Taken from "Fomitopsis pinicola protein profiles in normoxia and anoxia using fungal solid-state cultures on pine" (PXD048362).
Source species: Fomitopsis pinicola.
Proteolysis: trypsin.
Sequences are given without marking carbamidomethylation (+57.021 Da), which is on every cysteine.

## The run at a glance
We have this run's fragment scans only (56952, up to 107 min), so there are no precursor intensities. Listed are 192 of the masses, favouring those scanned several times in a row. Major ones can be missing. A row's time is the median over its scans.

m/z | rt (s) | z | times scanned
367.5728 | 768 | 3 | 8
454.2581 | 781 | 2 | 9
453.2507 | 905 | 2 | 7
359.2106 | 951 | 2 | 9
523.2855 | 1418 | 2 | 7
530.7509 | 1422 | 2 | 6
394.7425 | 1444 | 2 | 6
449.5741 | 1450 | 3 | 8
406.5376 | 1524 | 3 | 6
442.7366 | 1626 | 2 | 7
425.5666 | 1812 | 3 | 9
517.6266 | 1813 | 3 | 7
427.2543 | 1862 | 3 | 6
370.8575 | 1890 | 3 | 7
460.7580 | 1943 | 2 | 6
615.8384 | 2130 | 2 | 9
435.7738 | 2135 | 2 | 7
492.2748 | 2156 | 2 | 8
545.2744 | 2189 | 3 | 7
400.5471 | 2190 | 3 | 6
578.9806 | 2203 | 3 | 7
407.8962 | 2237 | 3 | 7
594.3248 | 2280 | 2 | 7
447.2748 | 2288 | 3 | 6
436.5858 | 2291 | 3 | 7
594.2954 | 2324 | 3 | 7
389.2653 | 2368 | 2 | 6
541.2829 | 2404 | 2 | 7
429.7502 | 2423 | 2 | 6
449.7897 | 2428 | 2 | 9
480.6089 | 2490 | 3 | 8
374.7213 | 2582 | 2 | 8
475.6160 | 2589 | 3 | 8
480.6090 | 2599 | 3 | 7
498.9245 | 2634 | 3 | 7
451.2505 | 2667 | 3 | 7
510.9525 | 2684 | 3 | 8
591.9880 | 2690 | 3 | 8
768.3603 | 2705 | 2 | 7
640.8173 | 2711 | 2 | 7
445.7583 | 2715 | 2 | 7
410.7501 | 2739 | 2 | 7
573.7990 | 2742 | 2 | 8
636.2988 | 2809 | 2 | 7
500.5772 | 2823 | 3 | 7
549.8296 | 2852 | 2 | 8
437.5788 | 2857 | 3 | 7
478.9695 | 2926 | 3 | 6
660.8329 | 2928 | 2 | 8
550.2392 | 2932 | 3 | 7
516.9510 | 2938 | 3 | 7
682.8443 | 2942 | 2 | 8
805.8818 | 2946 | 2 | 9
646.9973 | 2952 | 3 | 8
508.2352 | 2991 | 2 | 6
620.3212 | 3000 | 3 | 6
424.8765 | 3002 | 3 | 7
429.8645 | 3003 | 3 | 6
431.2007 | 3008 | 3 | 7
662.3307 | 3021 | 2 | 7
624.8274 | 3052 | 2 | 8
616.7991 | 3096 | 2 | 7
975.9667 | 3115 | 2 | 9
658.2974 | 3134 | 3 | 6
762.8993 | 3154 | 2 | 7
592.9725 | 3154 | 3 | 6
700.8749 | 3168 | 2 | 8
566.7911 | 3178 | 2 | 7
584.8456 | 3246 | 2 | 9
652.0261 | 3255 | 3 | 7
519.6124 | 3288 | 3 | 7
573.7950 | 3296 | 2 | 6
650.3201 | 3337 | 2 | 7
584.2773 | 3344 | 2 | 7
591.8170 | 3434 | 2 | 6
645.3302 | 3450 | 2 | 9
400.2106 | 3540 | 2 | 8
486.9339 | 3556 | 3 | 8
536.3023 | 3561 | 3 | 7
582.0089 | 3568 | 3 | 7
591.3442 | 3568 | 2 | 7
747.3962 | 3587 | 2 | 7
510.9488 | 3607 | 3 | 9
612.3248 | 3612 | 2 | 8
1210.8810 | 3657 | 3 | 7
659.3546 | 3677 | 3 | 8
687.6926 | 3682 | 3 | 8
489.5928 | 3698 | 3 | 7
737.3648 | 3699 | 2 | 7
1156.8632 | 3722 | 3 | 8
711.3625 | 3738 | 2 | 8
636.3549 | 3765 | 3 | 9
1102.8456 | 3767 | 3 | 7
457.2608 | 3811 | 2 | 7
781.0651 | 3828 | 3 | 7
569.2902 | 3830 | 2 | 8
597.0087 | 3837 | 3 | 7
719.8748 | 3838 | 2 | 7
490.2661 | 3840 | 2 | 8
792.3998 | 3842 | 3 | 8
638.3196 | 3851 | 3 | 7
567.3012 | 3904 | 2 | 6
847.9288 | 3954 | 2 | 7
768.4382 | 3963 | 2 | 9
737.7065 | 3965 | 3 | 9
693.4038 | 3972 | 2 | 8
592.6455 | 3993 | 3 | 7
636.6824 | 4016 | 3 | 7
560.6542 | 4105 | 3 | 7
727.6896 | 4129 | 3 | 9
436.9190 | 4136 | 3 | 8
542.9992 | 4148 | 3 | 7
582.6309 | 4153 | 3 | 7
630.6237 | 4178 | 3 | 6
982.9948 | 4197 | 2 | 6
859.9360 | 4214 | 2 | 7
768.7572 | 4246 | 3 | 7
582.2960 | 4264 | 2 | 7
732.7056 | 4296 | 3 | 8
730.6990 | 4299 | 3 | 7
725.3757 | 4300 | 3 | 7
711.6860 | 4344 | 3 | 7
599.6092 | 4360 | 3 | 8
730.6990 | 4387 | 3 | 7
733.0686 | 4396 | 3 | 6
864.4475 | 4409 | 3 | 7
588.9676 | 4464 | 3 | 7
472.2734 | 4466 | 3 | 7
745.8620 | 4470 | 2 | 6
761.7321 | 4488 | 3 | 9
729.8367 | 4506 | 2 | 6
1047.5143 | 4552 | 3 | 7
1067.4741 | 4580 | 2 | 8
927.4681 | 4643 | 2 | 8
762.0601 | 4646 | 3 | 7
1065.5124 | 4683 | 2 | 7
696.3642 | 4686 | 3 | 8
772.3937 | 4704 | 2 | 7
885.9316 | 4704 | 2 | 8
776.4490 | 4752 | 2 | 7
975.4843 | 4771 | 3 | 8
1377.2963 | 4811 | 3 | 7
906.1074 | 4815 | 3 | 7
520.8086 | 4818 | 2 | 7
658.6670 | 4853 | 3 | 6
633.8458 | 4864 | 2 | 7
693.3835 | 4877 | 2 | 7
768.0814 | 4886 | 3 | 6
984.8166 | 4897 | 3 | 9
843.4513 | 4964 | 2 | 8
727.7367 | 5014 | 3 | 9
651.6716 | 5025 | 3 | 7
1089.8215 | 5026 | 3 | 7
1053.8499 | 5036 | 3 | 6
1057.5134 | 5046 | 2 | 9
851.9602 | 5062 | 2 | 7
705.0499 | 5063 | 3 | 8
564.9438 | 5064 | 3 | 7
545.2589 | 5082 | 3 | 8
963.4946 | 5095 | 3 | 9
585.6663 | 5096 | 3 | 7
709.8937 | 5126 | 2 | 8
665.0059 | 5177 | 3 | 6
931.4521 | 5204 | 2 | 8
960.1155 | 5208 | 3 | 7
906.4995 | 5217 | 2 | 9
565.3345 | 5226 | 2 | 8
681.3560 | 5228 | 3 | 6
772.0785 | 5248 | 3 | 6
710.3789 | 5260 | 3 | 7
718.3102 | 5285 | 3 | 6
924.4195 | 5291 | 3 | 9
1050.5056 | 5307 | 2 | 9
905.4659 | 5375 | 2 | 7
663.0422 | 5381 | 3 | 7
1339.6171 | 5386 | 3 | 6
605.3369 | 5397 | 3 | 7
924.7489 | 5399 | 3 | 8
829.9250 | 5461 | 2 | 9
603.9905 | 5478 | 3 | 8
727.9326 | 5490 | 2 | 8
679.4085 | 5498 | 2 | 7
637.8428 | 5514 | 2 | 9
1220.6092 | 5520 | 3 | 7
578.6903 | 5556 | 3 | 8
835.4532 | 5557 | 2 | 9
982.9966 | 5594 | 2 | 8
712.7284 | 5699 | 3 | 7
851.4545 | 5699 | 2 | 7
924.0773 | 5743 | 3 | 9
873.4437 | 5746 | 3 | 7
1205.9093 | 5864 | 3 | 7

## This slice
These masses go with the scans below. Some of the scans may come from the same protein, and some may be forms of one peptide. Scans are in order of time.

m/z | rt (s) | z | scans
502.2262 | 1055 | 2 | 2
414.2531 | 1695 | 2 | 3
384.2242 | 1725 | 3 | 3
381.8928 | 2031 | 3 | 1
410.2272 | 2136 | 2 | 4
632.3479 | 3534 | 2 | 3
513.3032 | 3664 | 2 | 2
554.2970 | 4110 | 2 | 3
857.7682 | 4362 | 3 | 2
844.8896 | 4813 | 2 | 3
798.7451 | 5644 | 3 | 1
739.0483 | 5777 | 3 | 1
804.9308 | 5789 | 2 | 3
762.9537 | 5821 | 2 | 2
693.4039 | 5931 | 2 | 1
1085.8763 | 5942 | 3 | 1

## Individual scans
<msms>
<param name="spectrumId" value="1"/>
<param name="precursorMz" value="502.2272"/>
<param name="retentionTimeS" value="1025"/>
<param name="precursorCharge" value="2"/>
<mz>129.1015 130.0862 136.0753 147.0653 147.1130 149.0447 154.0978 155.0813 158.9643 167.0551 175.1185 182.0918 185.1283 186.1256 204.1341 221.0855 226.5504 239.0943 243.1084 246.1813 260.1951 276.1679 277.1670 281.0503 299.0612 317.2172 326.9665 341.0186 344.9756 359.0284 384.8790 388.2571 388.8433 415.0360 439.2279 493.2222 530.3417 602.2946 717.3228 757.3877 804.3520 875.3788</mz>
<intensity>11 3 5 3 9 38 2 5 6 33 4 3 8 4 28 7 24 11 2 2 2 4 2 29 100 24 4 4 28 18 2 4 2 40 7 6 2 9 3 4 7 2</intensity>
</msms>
ID: QASDYYTR
ID confidence: 0.90
Other contenders: nothing close
Protein: RRM domain-containing protein (FOMPIDRAFT_1024540, S8E0B1, Fomitopsis schrenkii)
Fragment assignments: 136.0753 (imm(Y)) | 175.1185 (y_1) | 182.0918 (b_2-H2O) | 276.1679 (y_2) | 439.2279 (y_3) | 493.2222 (precursor-H2O²⁺) | 602.2946 (y_4) | 717.3228 (y_5) | 804.3520 (y_6) | 875.3788 (y_7)

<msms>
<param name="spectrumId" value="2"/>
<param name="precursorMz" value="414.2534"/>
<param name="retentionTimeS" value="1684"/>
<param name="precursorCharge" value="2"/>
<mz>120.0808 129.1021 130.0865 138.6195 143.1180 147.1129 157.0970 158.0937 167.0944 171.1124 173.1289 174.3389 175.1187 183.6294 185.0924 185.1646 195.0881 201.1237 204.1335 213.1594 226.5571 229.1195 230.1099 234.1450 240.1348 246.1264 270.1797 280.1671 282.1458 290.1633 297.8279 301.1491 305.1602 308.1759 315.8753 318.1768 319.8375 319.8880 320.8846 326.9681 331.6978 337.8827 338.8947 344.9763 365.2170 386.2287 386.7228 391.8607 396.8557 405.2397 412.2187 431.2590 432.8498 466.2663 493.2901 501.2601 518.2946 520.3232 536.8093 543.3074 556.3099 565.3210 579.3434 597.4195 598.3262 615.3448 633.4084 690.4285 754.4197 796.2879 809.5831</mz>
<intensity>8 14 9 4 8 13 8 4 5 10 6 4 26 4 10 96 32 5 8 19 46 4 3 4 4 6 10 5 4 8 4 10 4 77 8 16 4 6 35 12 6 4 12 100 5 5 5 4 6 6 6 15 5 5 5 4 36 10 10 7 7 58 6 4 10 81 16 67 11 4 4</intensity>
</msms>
ID: VIPSLNGK
ID confidence: 0.99
Other contenders: nothing close
Protein: Glyceraldehyde-3-phosphate dehydrogenase (FOMPIDRAFT_1024445, S8FB90, Fomitopsis schrenkii)
Fragment assignments: 129.1021 (y_1-H2O) | 130.0865 (y_1-NH3) | 147.1129 (y_1) | 185.1646 (a_2) | 204.1335 (y_2) | 213.1594 (b_2) | 301.1491 (y_3-NH3) | 308.1759 (y_6²⁺) | 318.1768 (y_3) | 412.2187 (int. PSLN) | 431.2590 (y_4) | 518.2946 (y_5) | 615.3448 (y_6)

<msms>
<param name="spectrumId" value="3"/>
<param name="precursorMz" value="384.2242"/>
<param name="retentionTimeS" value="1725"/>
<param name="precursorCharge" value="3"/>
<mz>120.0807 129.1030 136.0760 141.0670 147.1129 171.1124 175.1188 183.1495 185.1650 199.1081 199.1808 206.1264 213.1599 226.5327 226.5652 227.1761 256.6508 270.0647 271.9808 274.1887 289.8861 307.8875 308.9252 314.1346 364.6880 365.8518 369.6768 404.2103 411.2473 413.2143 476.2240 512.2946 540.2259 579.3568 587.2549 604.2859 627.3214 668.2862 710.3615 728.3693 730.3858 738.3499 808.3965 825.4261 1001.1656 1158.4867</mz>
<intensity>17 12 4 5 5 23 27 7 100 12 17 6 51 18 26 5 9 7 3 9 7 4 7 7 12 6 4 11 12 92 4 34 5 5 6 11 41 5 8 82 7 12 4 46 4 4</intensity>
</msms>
ID: unidentified

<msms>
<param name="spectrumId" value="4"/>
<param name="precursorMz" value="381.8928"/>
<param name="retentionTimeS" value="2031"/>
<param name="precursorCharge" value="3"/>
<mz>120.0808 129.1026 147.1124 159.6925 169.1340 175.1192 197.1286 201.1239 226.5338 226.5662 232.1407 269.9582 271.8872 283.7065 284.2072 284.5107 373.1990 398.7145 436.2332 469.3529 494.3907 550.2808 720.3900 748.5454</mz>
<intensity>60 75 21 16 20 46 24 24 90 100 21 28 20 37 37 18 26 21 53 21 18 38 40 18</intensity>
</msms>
ID: PVKVGINGFGR
ID confidence: 0.99
Other contenders: nothing close
Protein: Glyceraldehyde-3-phosphate dehydrogenase (FOMPIDRAFT_1024445, S8FB90, Fomitopsis schrenkii)
Fragment assignments: 120.0808 (imm(F)) | 169.1340 (a_2) | 175.1192 (y_1) | 197.1286 (b_2) | 232.1407 (y_2) | 436.2332 (y_4) | 550.2808 (y_5) | 720.3900 (y_7)

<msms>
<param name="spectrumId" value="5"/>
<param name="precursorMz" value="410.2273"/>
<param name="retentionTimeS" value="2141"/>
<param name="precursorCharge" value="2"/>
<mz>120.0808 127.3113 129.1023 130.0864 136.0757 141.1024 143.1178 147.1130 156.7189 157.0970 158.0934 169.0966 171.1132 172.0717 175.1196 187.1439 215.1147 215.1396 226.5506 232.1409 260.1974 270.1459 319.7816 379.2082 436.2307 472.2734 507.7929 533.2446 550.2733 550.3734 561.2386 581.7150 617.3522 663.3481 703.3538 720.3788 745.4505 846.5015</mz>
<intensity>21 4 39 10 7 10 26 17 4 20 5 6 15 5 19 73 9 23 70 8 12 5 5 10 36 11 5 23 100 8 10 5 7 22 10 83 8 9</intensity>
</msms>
Relative to scan 4, this peptide measures about 324.22 Da lighter. The peaks in common include that scan's y_1, y_2, y_4, y_5 and y_7.
ID: VGINGFGR
ID confidence: 0.99
Other contenders: nothing close
Protein: Glyceraldehyde-3-phosphate dehydrogenase (FOMPIDRAFT_1024445, S8FB90, Fomitopsis schrenkii)
Fragment assignments: 120.0808 (imm(F)) | 129.1023 (a_2) | 143.1178 (int. GI-CO) | 157.0970 (b_2) | 158.0934 (y_1-NH3) | 171.1132 (int. GI) | 172.0717 (int. NG) | 175.1196 (y_1) | 215.1147 (y_2-NH3) | 232.1409 (y_2) | 379.2082 (y_3) | 436.2307 (y_4) | 533.2446 (y_5-NH3) | 550.2733 (y_5) | 703.3538 (y_7-NH3) | 720.3788 (y_7)

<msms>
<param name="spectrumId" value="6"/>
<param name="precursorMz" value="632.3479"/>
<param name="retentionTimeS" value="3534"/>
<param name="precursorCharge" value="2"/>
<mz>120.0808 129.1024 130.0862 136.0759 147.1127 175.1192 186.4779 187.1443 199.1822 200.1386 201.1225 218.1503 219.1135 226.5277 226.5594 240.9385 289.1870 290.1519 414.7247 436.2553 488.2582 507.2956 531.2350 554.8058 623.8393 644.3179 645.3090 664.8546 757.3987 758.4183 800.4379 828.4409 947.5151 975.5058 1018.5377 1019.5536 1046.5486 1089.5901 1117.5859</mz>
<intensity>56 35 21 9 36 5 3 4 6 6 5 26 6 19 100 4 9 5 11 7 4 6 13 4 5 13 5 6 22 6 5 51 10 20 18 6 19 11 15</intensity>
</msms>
ID: RVCDLLAFAAK
ID confidence: 0.99
Other contenders: nothing close
Protein: Glyceraldehyde-3-phosphate dehydrogenase (FOMPIDRAFT_1024445, S8FB90, Fomitopsis schrenkii)
Fragment assignments: 120.0808 (imm(F)) | 129.1024 (y_1-H2O) | 130.0862 (y_1-NH3) | 147.1127 (y_1) | 200.1386 (y_2-H2O) | 201.1225 (y_2-NH3) | 218.1503 (y_2) | 219.1135 (int. AF) | 289.1870 (y_3) | 290.1519 (int. AFA) | 414.7247 (b_7²⁺) | 436.2553 (y_4) | 488.2582 (b_8²⁺) | 507.2956 (y_5) | 531.2350 (b_4) | 623.8393 (precursor-NH3²⁺) | 644.3179 (b_5) | 757.3987 (b_6) | 828.4409 (b_7) | 947.5151 (a_8) | 975.5058 (b_8) | 1046.5486 (b_9) | 1089.5901 (y_10-H2O) | 1117.5859 (b_10)

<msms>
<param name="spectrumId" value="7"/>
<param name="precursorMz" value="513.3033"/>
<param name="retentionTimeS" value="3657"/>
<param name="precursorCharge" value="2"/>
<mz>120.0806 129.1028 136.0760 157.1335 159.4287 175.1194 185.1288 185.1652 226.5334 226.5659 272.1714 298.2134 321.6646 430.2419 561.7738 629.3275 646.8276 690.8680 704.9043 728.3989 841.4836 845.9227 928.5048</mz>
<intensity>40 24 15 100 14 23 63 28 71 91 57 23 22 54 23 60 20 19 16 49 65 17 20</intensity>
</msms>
ID: AILVDLEPR
ID confidence: 0.99
Other contenders: nothing close
Protein: Tubulin gamma chain (DAEQUDRAFT_748562, A0A165U0N5, Daedalea quercina)
Fragment assignments: 157.1335 (a_2) | 175.1194 (y_1) | 185.1288 (b_2) | 272.1714 (y_2) | 298.2134 (b_3) | 629.3275 (y_5) | 728.3989 (y_6) | 841.4836 (y_7)

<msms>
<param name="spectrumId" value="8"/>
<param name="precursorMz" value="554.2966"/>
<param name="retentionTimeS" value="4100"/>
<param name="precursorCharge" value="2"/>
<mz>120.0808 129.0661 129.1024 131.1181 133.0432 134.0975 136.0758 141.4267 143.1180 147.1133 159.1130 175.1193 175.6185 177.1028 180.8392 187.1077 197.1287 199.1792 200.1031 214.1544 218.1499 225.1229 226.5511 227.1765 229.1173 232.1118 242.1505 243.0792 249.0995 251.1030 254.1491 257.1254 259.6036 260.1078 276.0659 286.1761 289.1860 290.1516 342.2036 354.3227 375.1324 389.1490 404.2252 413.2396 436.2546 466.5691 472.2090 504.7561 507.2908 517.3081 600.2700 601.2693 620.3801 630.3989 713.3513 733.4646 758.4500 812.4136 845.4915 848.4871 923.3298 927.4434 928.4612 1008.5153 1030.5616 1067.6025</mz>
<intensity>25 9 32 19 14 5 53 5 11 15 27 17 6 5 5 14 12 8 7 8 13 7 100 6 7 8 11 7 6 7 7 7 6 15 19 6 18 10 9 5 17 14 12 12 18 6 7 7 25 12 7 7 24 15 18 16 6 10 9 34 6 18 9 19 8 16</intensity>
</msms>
Against scan 6, this peptide measures about 156.10 Da lighter. Shared peaks include scan 6's y_1, y_2, y_3, y_4 and y_5. Moved by the same mass: that scan's b_4 to 375.1324 (b_3 here).
ID: VCDLLAFAAK
ID confidence: 0.99
Other contenders: nothing close
Protein: Glyceraldehyde-3-phosphate dehydrogenase (FOMPIDRAFT_1024445, S8FB90, Fomitopsis schrenkii)
Fragment assignments: 120.0808 (imm(F)) | 129.1024 (y_1-H2O) | 133.0432 (imm(C(cam))) | 147.1133 (y_1) | 218.1499 (y_2) | 232.1118 (a_2) | 254.1491 (y_5²⁺) | 260.1078 (b_2) | 289.1860 (y_3) | 290.1516 (int. AFA) | 342.2036 (int. DLL) | 375.1324 (b_3) | 389.1490 (int. CDL) | 413.2396 (int. DLLA) | 436.2546 (y_4) | 504.7561 (y_9²⁺) | 507.2908 (y_5) | 620.3801 (y_6) | 733.4646 (y_7) | 848.4871 (y_8) | 1008.5153 (y_9)
Further peaks fit a co-eluting peptide: SVVAQFNASQLITQR [z=3] - 175.1193 (y_1) | 187.1077 (b_2) | 286.1761 (b_3) | 404.2252 (y_3) | 517.3081 (y_4) | 758.4500 (y_6) | 1030.5616 (y_9)

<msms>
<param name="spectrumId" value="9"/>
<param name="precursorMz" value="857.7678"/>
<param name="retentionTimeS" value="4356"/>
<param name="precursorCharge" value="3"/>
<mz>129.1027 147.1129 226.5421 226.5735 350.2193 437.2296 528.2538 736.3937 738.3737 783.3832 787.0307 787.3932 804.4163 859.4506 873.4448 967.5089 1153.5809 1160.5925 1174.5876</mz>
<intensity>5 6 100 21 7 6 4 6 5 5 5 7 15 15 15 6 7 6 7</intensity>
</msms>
ID: VIHDNFGIAEGLMSTIHSTTATQK
ID confidence: 0.90
Other contenders: nothing close
Protein: Glyceraldehyde-3-phosphate dehydrogenase (FOMPIDRAFT_1024445, S8FB90, Fomitopsis schrenkii)
Fragment assignments: 129.1027 (y_1-H2O) | 147.1129 (y_1) | 350.2193 (b_3) | 437.2296 (y_8²⁺) | 736.3937 (y_7) | 738.3737 (y_14²⁺) | 783.3832 (b_7) | 873.4448 (y_8) | 967.5089 (b_9) | 1153.5809 (b_11) | 1174.5876 (y_11)

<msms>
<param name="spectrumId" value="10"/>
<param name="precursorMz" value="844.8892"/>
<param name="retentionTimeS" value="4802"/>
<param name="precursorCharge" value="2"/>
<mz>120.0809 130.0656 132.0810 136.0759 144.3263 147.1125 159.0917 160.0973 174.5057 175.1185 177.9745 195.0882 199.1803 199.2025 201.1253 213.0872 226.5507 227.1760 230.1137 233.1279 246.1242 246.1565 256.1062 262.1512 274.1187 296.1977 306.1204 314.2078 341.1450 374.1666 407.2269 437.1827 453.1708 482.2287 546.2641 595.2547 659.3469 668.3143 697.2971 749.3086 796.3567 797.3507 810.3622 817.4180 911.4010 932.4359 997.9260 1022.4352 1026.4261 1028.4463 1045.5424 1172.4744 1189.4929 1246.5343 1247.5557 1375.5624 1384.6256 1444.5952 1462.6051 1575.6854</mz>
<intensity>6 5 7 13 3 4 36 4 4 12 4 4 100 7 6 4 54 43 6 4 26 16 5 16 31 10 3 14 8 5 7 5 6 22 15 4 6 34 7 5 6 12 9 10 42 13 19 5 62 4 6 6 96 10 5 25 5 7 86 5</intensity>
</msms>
ID: LISWYDNEWGYSR
ID confidence: 0.99
Other contenders: nothing close
Protein: Glyceraldehyde-3-phosphate dehydrogenase (FOMPIDRAFT_1024445, S8FB90, Fomitopsis schrenkii)
Fragment assignments: 136.0759 (imm(Y)) | 159.0917 (imm(W)) | 160.0973 (imm(W) isotope) | 175.1185 (y_1) | 199.1803 (a_2) | 201.1253 (int. IS) | 227.1760 (b_2) | 246.1242 (int. SW-CO) | 256.1062 (int. SW-H2O) | 262.1512 (y_2) | 274.1187 (int. SW) | 296.1977 (b_3-H2O) | 314.2078 (b_3) | 437.1827 (int. SWY) | 595.2547 (y_9²⁺) | 668.3143 (y_5) | 797.3507 (y_6) | 911.4010 (y_7) | 1026.4261 (y_8) | 1172.4744 (y_9-NH3) | 1189.4929 (y_9) | 1375.5624 (y_10) | 1444.5952 (y_11-H2O) | 1462.6051 (y_11) | 1575.6854 (y_12)

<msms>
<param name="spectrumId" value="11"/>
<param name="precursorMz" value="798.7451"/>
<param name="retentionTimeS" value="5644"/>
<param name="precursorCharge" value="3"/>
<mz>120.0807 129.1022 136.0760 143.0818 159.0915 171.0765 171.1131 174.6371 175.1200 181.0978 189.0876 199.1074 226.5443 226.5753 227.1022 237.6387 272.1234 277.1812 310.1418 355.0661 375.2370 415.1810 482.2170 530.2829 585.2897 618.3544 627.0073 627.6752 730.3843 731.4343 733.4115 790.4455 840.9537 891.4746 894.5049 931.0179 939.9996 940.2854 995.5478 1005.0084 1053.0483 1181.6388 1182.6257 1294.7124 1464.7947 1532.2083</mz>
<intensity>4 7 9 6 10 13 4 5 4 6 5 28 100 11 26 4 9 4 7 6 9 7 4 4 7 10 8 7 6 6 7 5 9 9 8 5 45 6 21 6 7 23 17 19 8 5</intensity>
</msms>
ID: TSTPEPTTDGIIWTYLKDVTR
ID confidence: 0.99
Other contenders: nothing close
Protein: Peptide N-acetyl-beta-D-glucosaminyl asparaginase amidase A N-terminal domain-containing protein (FOMPIDRAFT_1126369, S8FA66, Fomitopsis schrenkii)
Fragment assignments: 136.0760 (imm(Y)) | 159.0915 (imm(W)) | 171.0765 (b_2-H2O) | 171.1131 (int. GI) | 175.1200 (y_1) | 181.0978 (int. TP-H2O) | 189.0876 (b_2) | 199.1074 (int. TP) | 227.1022 (int. PE) | 272.1234 (b_3-H2O) | 375.2370 (y_3) | 415.1810 (int. STPE) | 585.2897 (int. PTTDGI) | 618.3544 (y_5) | 731.4343 (y_6) | 840.9537 (y_14²⁺) | 891.4746 (y_15²⁺) | 894.5049 (y_7) | 939.9996 (y_16²⁺) | 995.5478 (y_8) | 1053.0483 (y_18²⁺) | 1181.6388 (y_9) | 1294.7124 (y_10) | 1464.7947 (y_12)

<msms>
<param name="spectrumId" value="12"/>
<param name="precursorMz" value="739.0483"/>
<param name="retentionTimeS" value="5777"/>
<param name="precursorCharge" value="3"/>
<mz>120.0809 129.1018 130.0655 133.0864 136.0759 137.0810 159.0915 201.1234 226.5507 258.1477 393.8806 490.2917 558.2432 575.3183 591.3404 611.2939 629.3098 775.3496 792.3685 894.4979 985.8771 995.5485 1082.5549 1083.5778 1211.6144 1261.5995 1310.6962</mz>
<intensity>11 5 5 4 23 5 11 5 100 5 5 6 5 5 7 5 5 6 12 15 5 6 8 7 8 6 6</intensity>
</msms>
ID: WGSVGAAYIVESTGVFTTIEK
ID confidence: 0.90
Other contenders: nothing close
Protein: Glyceraldehyde-3-phosphate dehydrogenase (FOMPIDRAFT_1024445, S8FB90, Fomitopsis schrenkii)
Fragment assignments: 120.0809 (imm(F)) | 129.1018 (y_1-H2O) | 136.0759 (imm(Y)) | 137.0810 (imm(Y) isotope) | 159.0915 (imm(W)) | 258.1477 (y_2-H2O) | 490.2917 (y_4) | 591.3404 (y_5) | 611.2939 (b_7-H2O) | 629.3098 (b_7) | 792.3685 (b_8) | 894.4979 (y_8) | 995.5485 (y_9) | 1211.6144 (y_11) | 1310.6962 (y_12)

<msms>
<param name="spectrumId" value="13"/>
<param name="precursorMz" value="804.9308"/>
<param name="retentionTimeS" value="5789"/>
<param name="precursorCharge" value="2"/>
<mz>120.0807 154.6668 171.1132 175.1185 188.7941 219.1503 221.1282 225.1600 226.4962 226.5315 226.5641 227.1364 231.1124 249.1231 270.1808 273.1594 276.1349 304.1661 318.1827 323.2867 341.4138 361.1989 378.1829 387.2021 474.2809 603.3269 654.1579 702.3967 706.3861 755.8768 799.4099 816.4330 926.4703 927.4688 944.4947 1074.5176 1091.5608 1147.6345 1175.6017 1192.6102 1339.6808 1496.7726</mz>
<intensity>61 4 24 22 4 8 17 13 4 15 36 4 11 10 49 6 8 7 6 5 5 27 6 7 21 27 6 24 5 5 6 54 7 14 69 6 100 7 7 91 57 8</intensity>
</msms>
ID: LGVFTFQNVEIWR
ID confidence: 0.99
Other contenders: nothing close
Protein: Peptide N-acetyl-beta-D-glucosaminyl asparaginase amidase A N-terminal domain-containing protein (FOMPIDRAFT_1126369, S8FA66, Fomitopsis schrenkii)
Fragment assignments: 120.0807 (imm(F)) | 171.1132 (b_2) | 175.1185 (y_1) | 221.1282 (int. FT-CO) | 231.1124 (int. FT-H2O) | 249.1231 (int. FT) | 270.1808 (b_3) | 276.1349 (int. FQ) | 304.1661 (int. GVF) | 361.1989 (y_2) | 474.2809 (y_3) | 603.3269 (y_4) | 702.3967 (y_5) | 799.4099 (y_6-NH3) | 816.4330 (y_6) | 926.4703 (y_7-H2O) | 927.4688 (y_7-NH3) | 944.4947 (y_7) | 1091.5608 (y_8) | 1175.6017 (y_9-NH3) | 1192.6102 (y_9) | 1339.6808 (y_10)

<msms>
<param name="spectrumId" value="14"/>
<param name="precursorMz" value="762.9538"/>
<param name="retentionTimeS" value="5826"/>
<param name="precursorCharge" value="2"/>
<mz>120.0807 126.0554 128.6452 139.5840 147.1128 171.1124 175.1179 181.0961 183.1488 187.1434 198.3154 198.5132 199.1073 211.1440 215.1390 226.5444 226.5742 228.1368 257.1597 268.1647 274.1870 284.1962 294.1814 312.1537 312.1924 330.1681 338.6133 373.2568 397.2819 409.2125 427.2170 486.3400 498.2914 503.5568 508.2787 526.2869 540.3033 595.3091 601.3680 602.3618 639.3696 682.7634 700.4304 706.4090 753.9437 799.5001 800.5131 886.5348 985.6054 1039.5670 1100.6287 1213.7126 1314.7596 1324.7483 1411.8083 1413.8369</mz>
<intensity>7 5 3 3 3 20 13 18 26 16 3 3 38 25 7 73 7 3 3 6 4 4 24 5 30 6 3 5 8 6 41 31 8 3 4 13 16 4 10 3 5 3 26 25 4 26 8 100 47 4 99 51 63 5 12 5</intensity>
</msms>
ID: IPTIDVSVVDLVVR
ID confidence: 0.99
Other contenders: nothing close
Protein: Glyceraldehyde-3-phosphate dehydrogenase (FOMPIDRAFT_1024445, S8FB90, Fomitopsis schrenkii)
Fragment assignments: 171.1124 (int. PT-CO) | 175.1179 (y_1) | 181.0961 (int. PT-H2O) | 183.1488 (a_2) | 187.1434 (int. TI-CO) | 199.1073 (int. PT) | 211.1440 (b_2) | 215.1390 (int. TI) | 257.1597 (y_2-NH3) | 274.1870 (y_2) | 284.1962 (a_3) | 294.1814 (b_3-H2O) | 312.1537 (int. TID-H2O) | 312.1924 (b_3) | 330.1681 (int. TID) | 373.2568 (y_3) | 427.2170 (int. PTID) | 486.3400 (y_4) | 526.2869 (int. PTIDV) | 540.3033 (b_5) | 601.3680 (y_5) | 639.3696 (b_6) | 700.4304 (y_6) | 706.4090 (y_13²⁺) | 753.9437 (precursor-H2O²⁺) | 799.5001 (y_7) | 886.5348 (y_8) | 985.6054 (y_9) | 1039.5670 (b_10) | 1100.6287 (y_10) | 1213.7126 (y_11) | 1314.7596 (y_12) | 1411.8083 (y_13)

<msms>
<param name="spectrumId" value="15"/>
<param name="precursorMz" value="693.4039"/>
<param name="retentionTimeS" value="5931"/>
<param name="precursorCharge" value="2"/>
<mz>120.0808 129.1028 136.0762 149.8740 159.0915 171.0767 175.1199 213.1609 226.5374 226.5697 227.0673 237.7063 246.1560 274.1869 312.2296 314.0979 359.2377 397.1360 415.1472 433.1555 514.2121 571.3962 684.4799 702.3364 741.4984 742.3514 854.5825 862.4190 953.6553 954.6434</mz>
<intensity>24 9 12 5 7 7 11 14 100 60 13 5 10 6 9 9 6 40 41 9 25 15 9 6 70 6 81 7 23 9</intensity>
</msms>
ID: [Acetyl]-SDSTVIGIVLIAR
ID confidence: 0.99
Other contenders: nothing close
Protein: Phosphoglycerate mutase-like protein (FOMPIDRAFT_55544, S8EAL3, Fomitopsis schrenkii)
Fragment assignments: 175.1199 (y_1) | 213.1609 (int. VI) | 227.0673 (b_2-H2O) | 246.1560 (y_2) | 314.0979 (b_3-H2O) | 359.2377 (y_3) | 415.1472 (b_4-H2O) | 433.1555 (b_4) | 514.2121 (b_5-H2O) | 571.3962 (y_5) | 684.4799 (y_6) | 702.3364 (b_7) | 741.4984 (y_7) | 854.5825 (y_8) | 953.6553 (y_9)

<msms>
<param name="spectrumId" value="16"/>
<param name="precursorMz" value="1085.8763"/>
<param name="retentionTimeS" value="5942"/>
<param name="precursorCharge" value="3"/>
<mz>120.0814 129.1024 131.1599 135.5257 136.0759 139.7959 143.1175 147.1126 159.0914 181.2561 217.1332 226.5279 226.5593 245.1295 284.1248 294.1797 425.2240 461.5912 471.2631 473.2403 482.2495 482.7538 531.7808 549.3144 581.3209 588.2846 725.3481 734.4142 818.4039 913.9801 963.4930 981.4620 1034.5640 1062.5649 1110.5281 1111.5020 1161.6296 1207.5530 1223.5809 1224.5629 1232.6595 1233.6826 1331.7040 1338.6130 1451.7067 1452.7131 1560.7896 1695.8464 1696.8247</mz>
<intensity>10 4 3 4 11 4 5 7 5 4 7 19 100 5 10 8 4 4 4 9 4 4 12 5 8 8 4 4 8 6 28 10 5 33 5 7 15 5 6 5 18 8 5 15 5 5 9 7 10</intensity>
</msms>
ID: NALLHGDIEVVAVNDPFIDLEYMVYMFK
ID confidence: 0.99
Other contenders: nothing close
Protein: Glyceraldehyde-3-phosphate dehydrogenase (FOMPIDRAFT_1024445, S8FB90, Fomitopsis schrenkii)
Fragment assignments: 120.0814 (imm(F)) | 129.1024 (y_1-H2O) | 136.0759 (imm(Y)) | 147.1126 (y_1) | 217.1332 (int. PF-CO) | 245.1295 (int. PF) | 294.1797 (y_2) | 425.2240 (y_3) | 473.2403 (b_9-H2O²⁺) | 482.2495 (b_9²⁺) | 482.7538 (b_9²⁺ isotope) | 531.7808 (b_10²⁺) | 549.3144 (b_5) | 581.3209 (b_11²⁺) | 588.2846 (y_4) | 818.4039 (y_6) | 963.4930 (b_9) | 981.4620 (y_7) | 1034.5640 (a_10) | 1062.5649 (b_10) | 1161.6296 (b_11) | 1223.5809 (y_9) | 1232.6595 (b_12) | 1338.6130 (y_10) | 1451.7067 (y_11) | 1452.7131 (y_11 isotope) | 1560.7896 (b_15) | 1695.8464 (y_13)

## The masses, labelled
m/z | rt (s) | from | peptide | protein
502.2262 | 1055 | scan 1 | QASDYYTR | RRM domain-containing protein (S8E0B1)
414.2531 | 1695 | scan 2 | VIPSLNGK | Glyceraldehyde-3-phosphate dehydrogenase (S8FB90)
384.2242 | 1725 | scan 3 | unknown | -
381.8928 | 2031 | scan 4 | PVKVGINGFGR | Glyceraldehyde-3-phosphate dehydrogenase (S8FB90)
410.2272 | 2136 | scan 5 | VGINGFGR | Glyceraldehyde-3-phosphate dehydrogenase (S8FB90)
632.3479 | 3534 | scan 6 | RVCDLLAFAAK | Glyceraldehyde-3-phosphate dehydrogenase (S8FB90)
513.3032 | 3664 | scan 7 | AILVDLEPR | Tubulin gamma chain (A0A165U0N5)
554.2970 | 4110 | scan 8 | VCDLLAFAAK | Glyceraldehyde-3-phosphate dehydrogenase (S8FB90)
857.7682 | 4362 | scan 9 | VIHDNFGIAEGLMSTIHSTTATQK | Glyceraldehyde-3-phosphate dehydrogenase (S8FB90)
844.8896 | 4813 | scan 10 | LISWYDNEWGYSR | Glyceraldehyde-3-phosphate dehydrogenase (S8FB90)
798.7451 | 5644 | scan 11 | TSTPEPTTDGIIWTYLKDVTR | Peptide N-acetyl-beta-D-glucosaminyl asparaginase amidase A N-terminal domain-containing protein (S8FA66)
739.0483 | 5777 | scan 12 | WGSVGAAYIVESTGVFTTIEK | Glyceraldehyde-3-phosphate dehydrogenase (S8FB90)
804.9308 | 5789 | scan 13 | LGVFTFQNVEIWR | Peptide N-acetyl-beta-D-glucosaminyl asparaginase amidase A N-terminal domain-containing protein (S8FA66)
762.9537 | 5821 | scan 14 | IPTIDVSVVDLVVR | Glyceraldehyde-3-phosphate dehydrogenase (S8FB90)
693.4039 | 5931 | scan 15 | [Acetyl]-SDSTVIGIVLIAR | Phosphoglycerate mutase-like protein (S8EAL3)
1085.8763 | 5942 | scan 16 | NALLHGDIEVVAVNDPFIDLEYMVYMFK | Glyceraldehyde-3-phosphate dehydrogenase (S8FB90)

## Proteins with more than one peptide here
- Scans 2, 4, 5, 6, 8, 9, 10, 12, 14 and 16: 10 peptides of Glyceraldehyde-3-phosphate dehydrogenase (FOMPIDRAFT_1024445, S8FB90, Fomitopsis schrenkii). These scans cover residues 2-12, 20-47, 86-106, 162-185, 219-226, 234-247 and 309-332 of its 337 residues.
- Scans 11 and 13: 2 peptides of Peptide N-acetyl-beta-D-glucosaminyl asparaginase amidase A N-terminal domain-containing protein (FOMPIDRAFT_1126369, S8FA66, Fomitopsis schrenkii). These scans cover residues 95-128 of its 573 residues.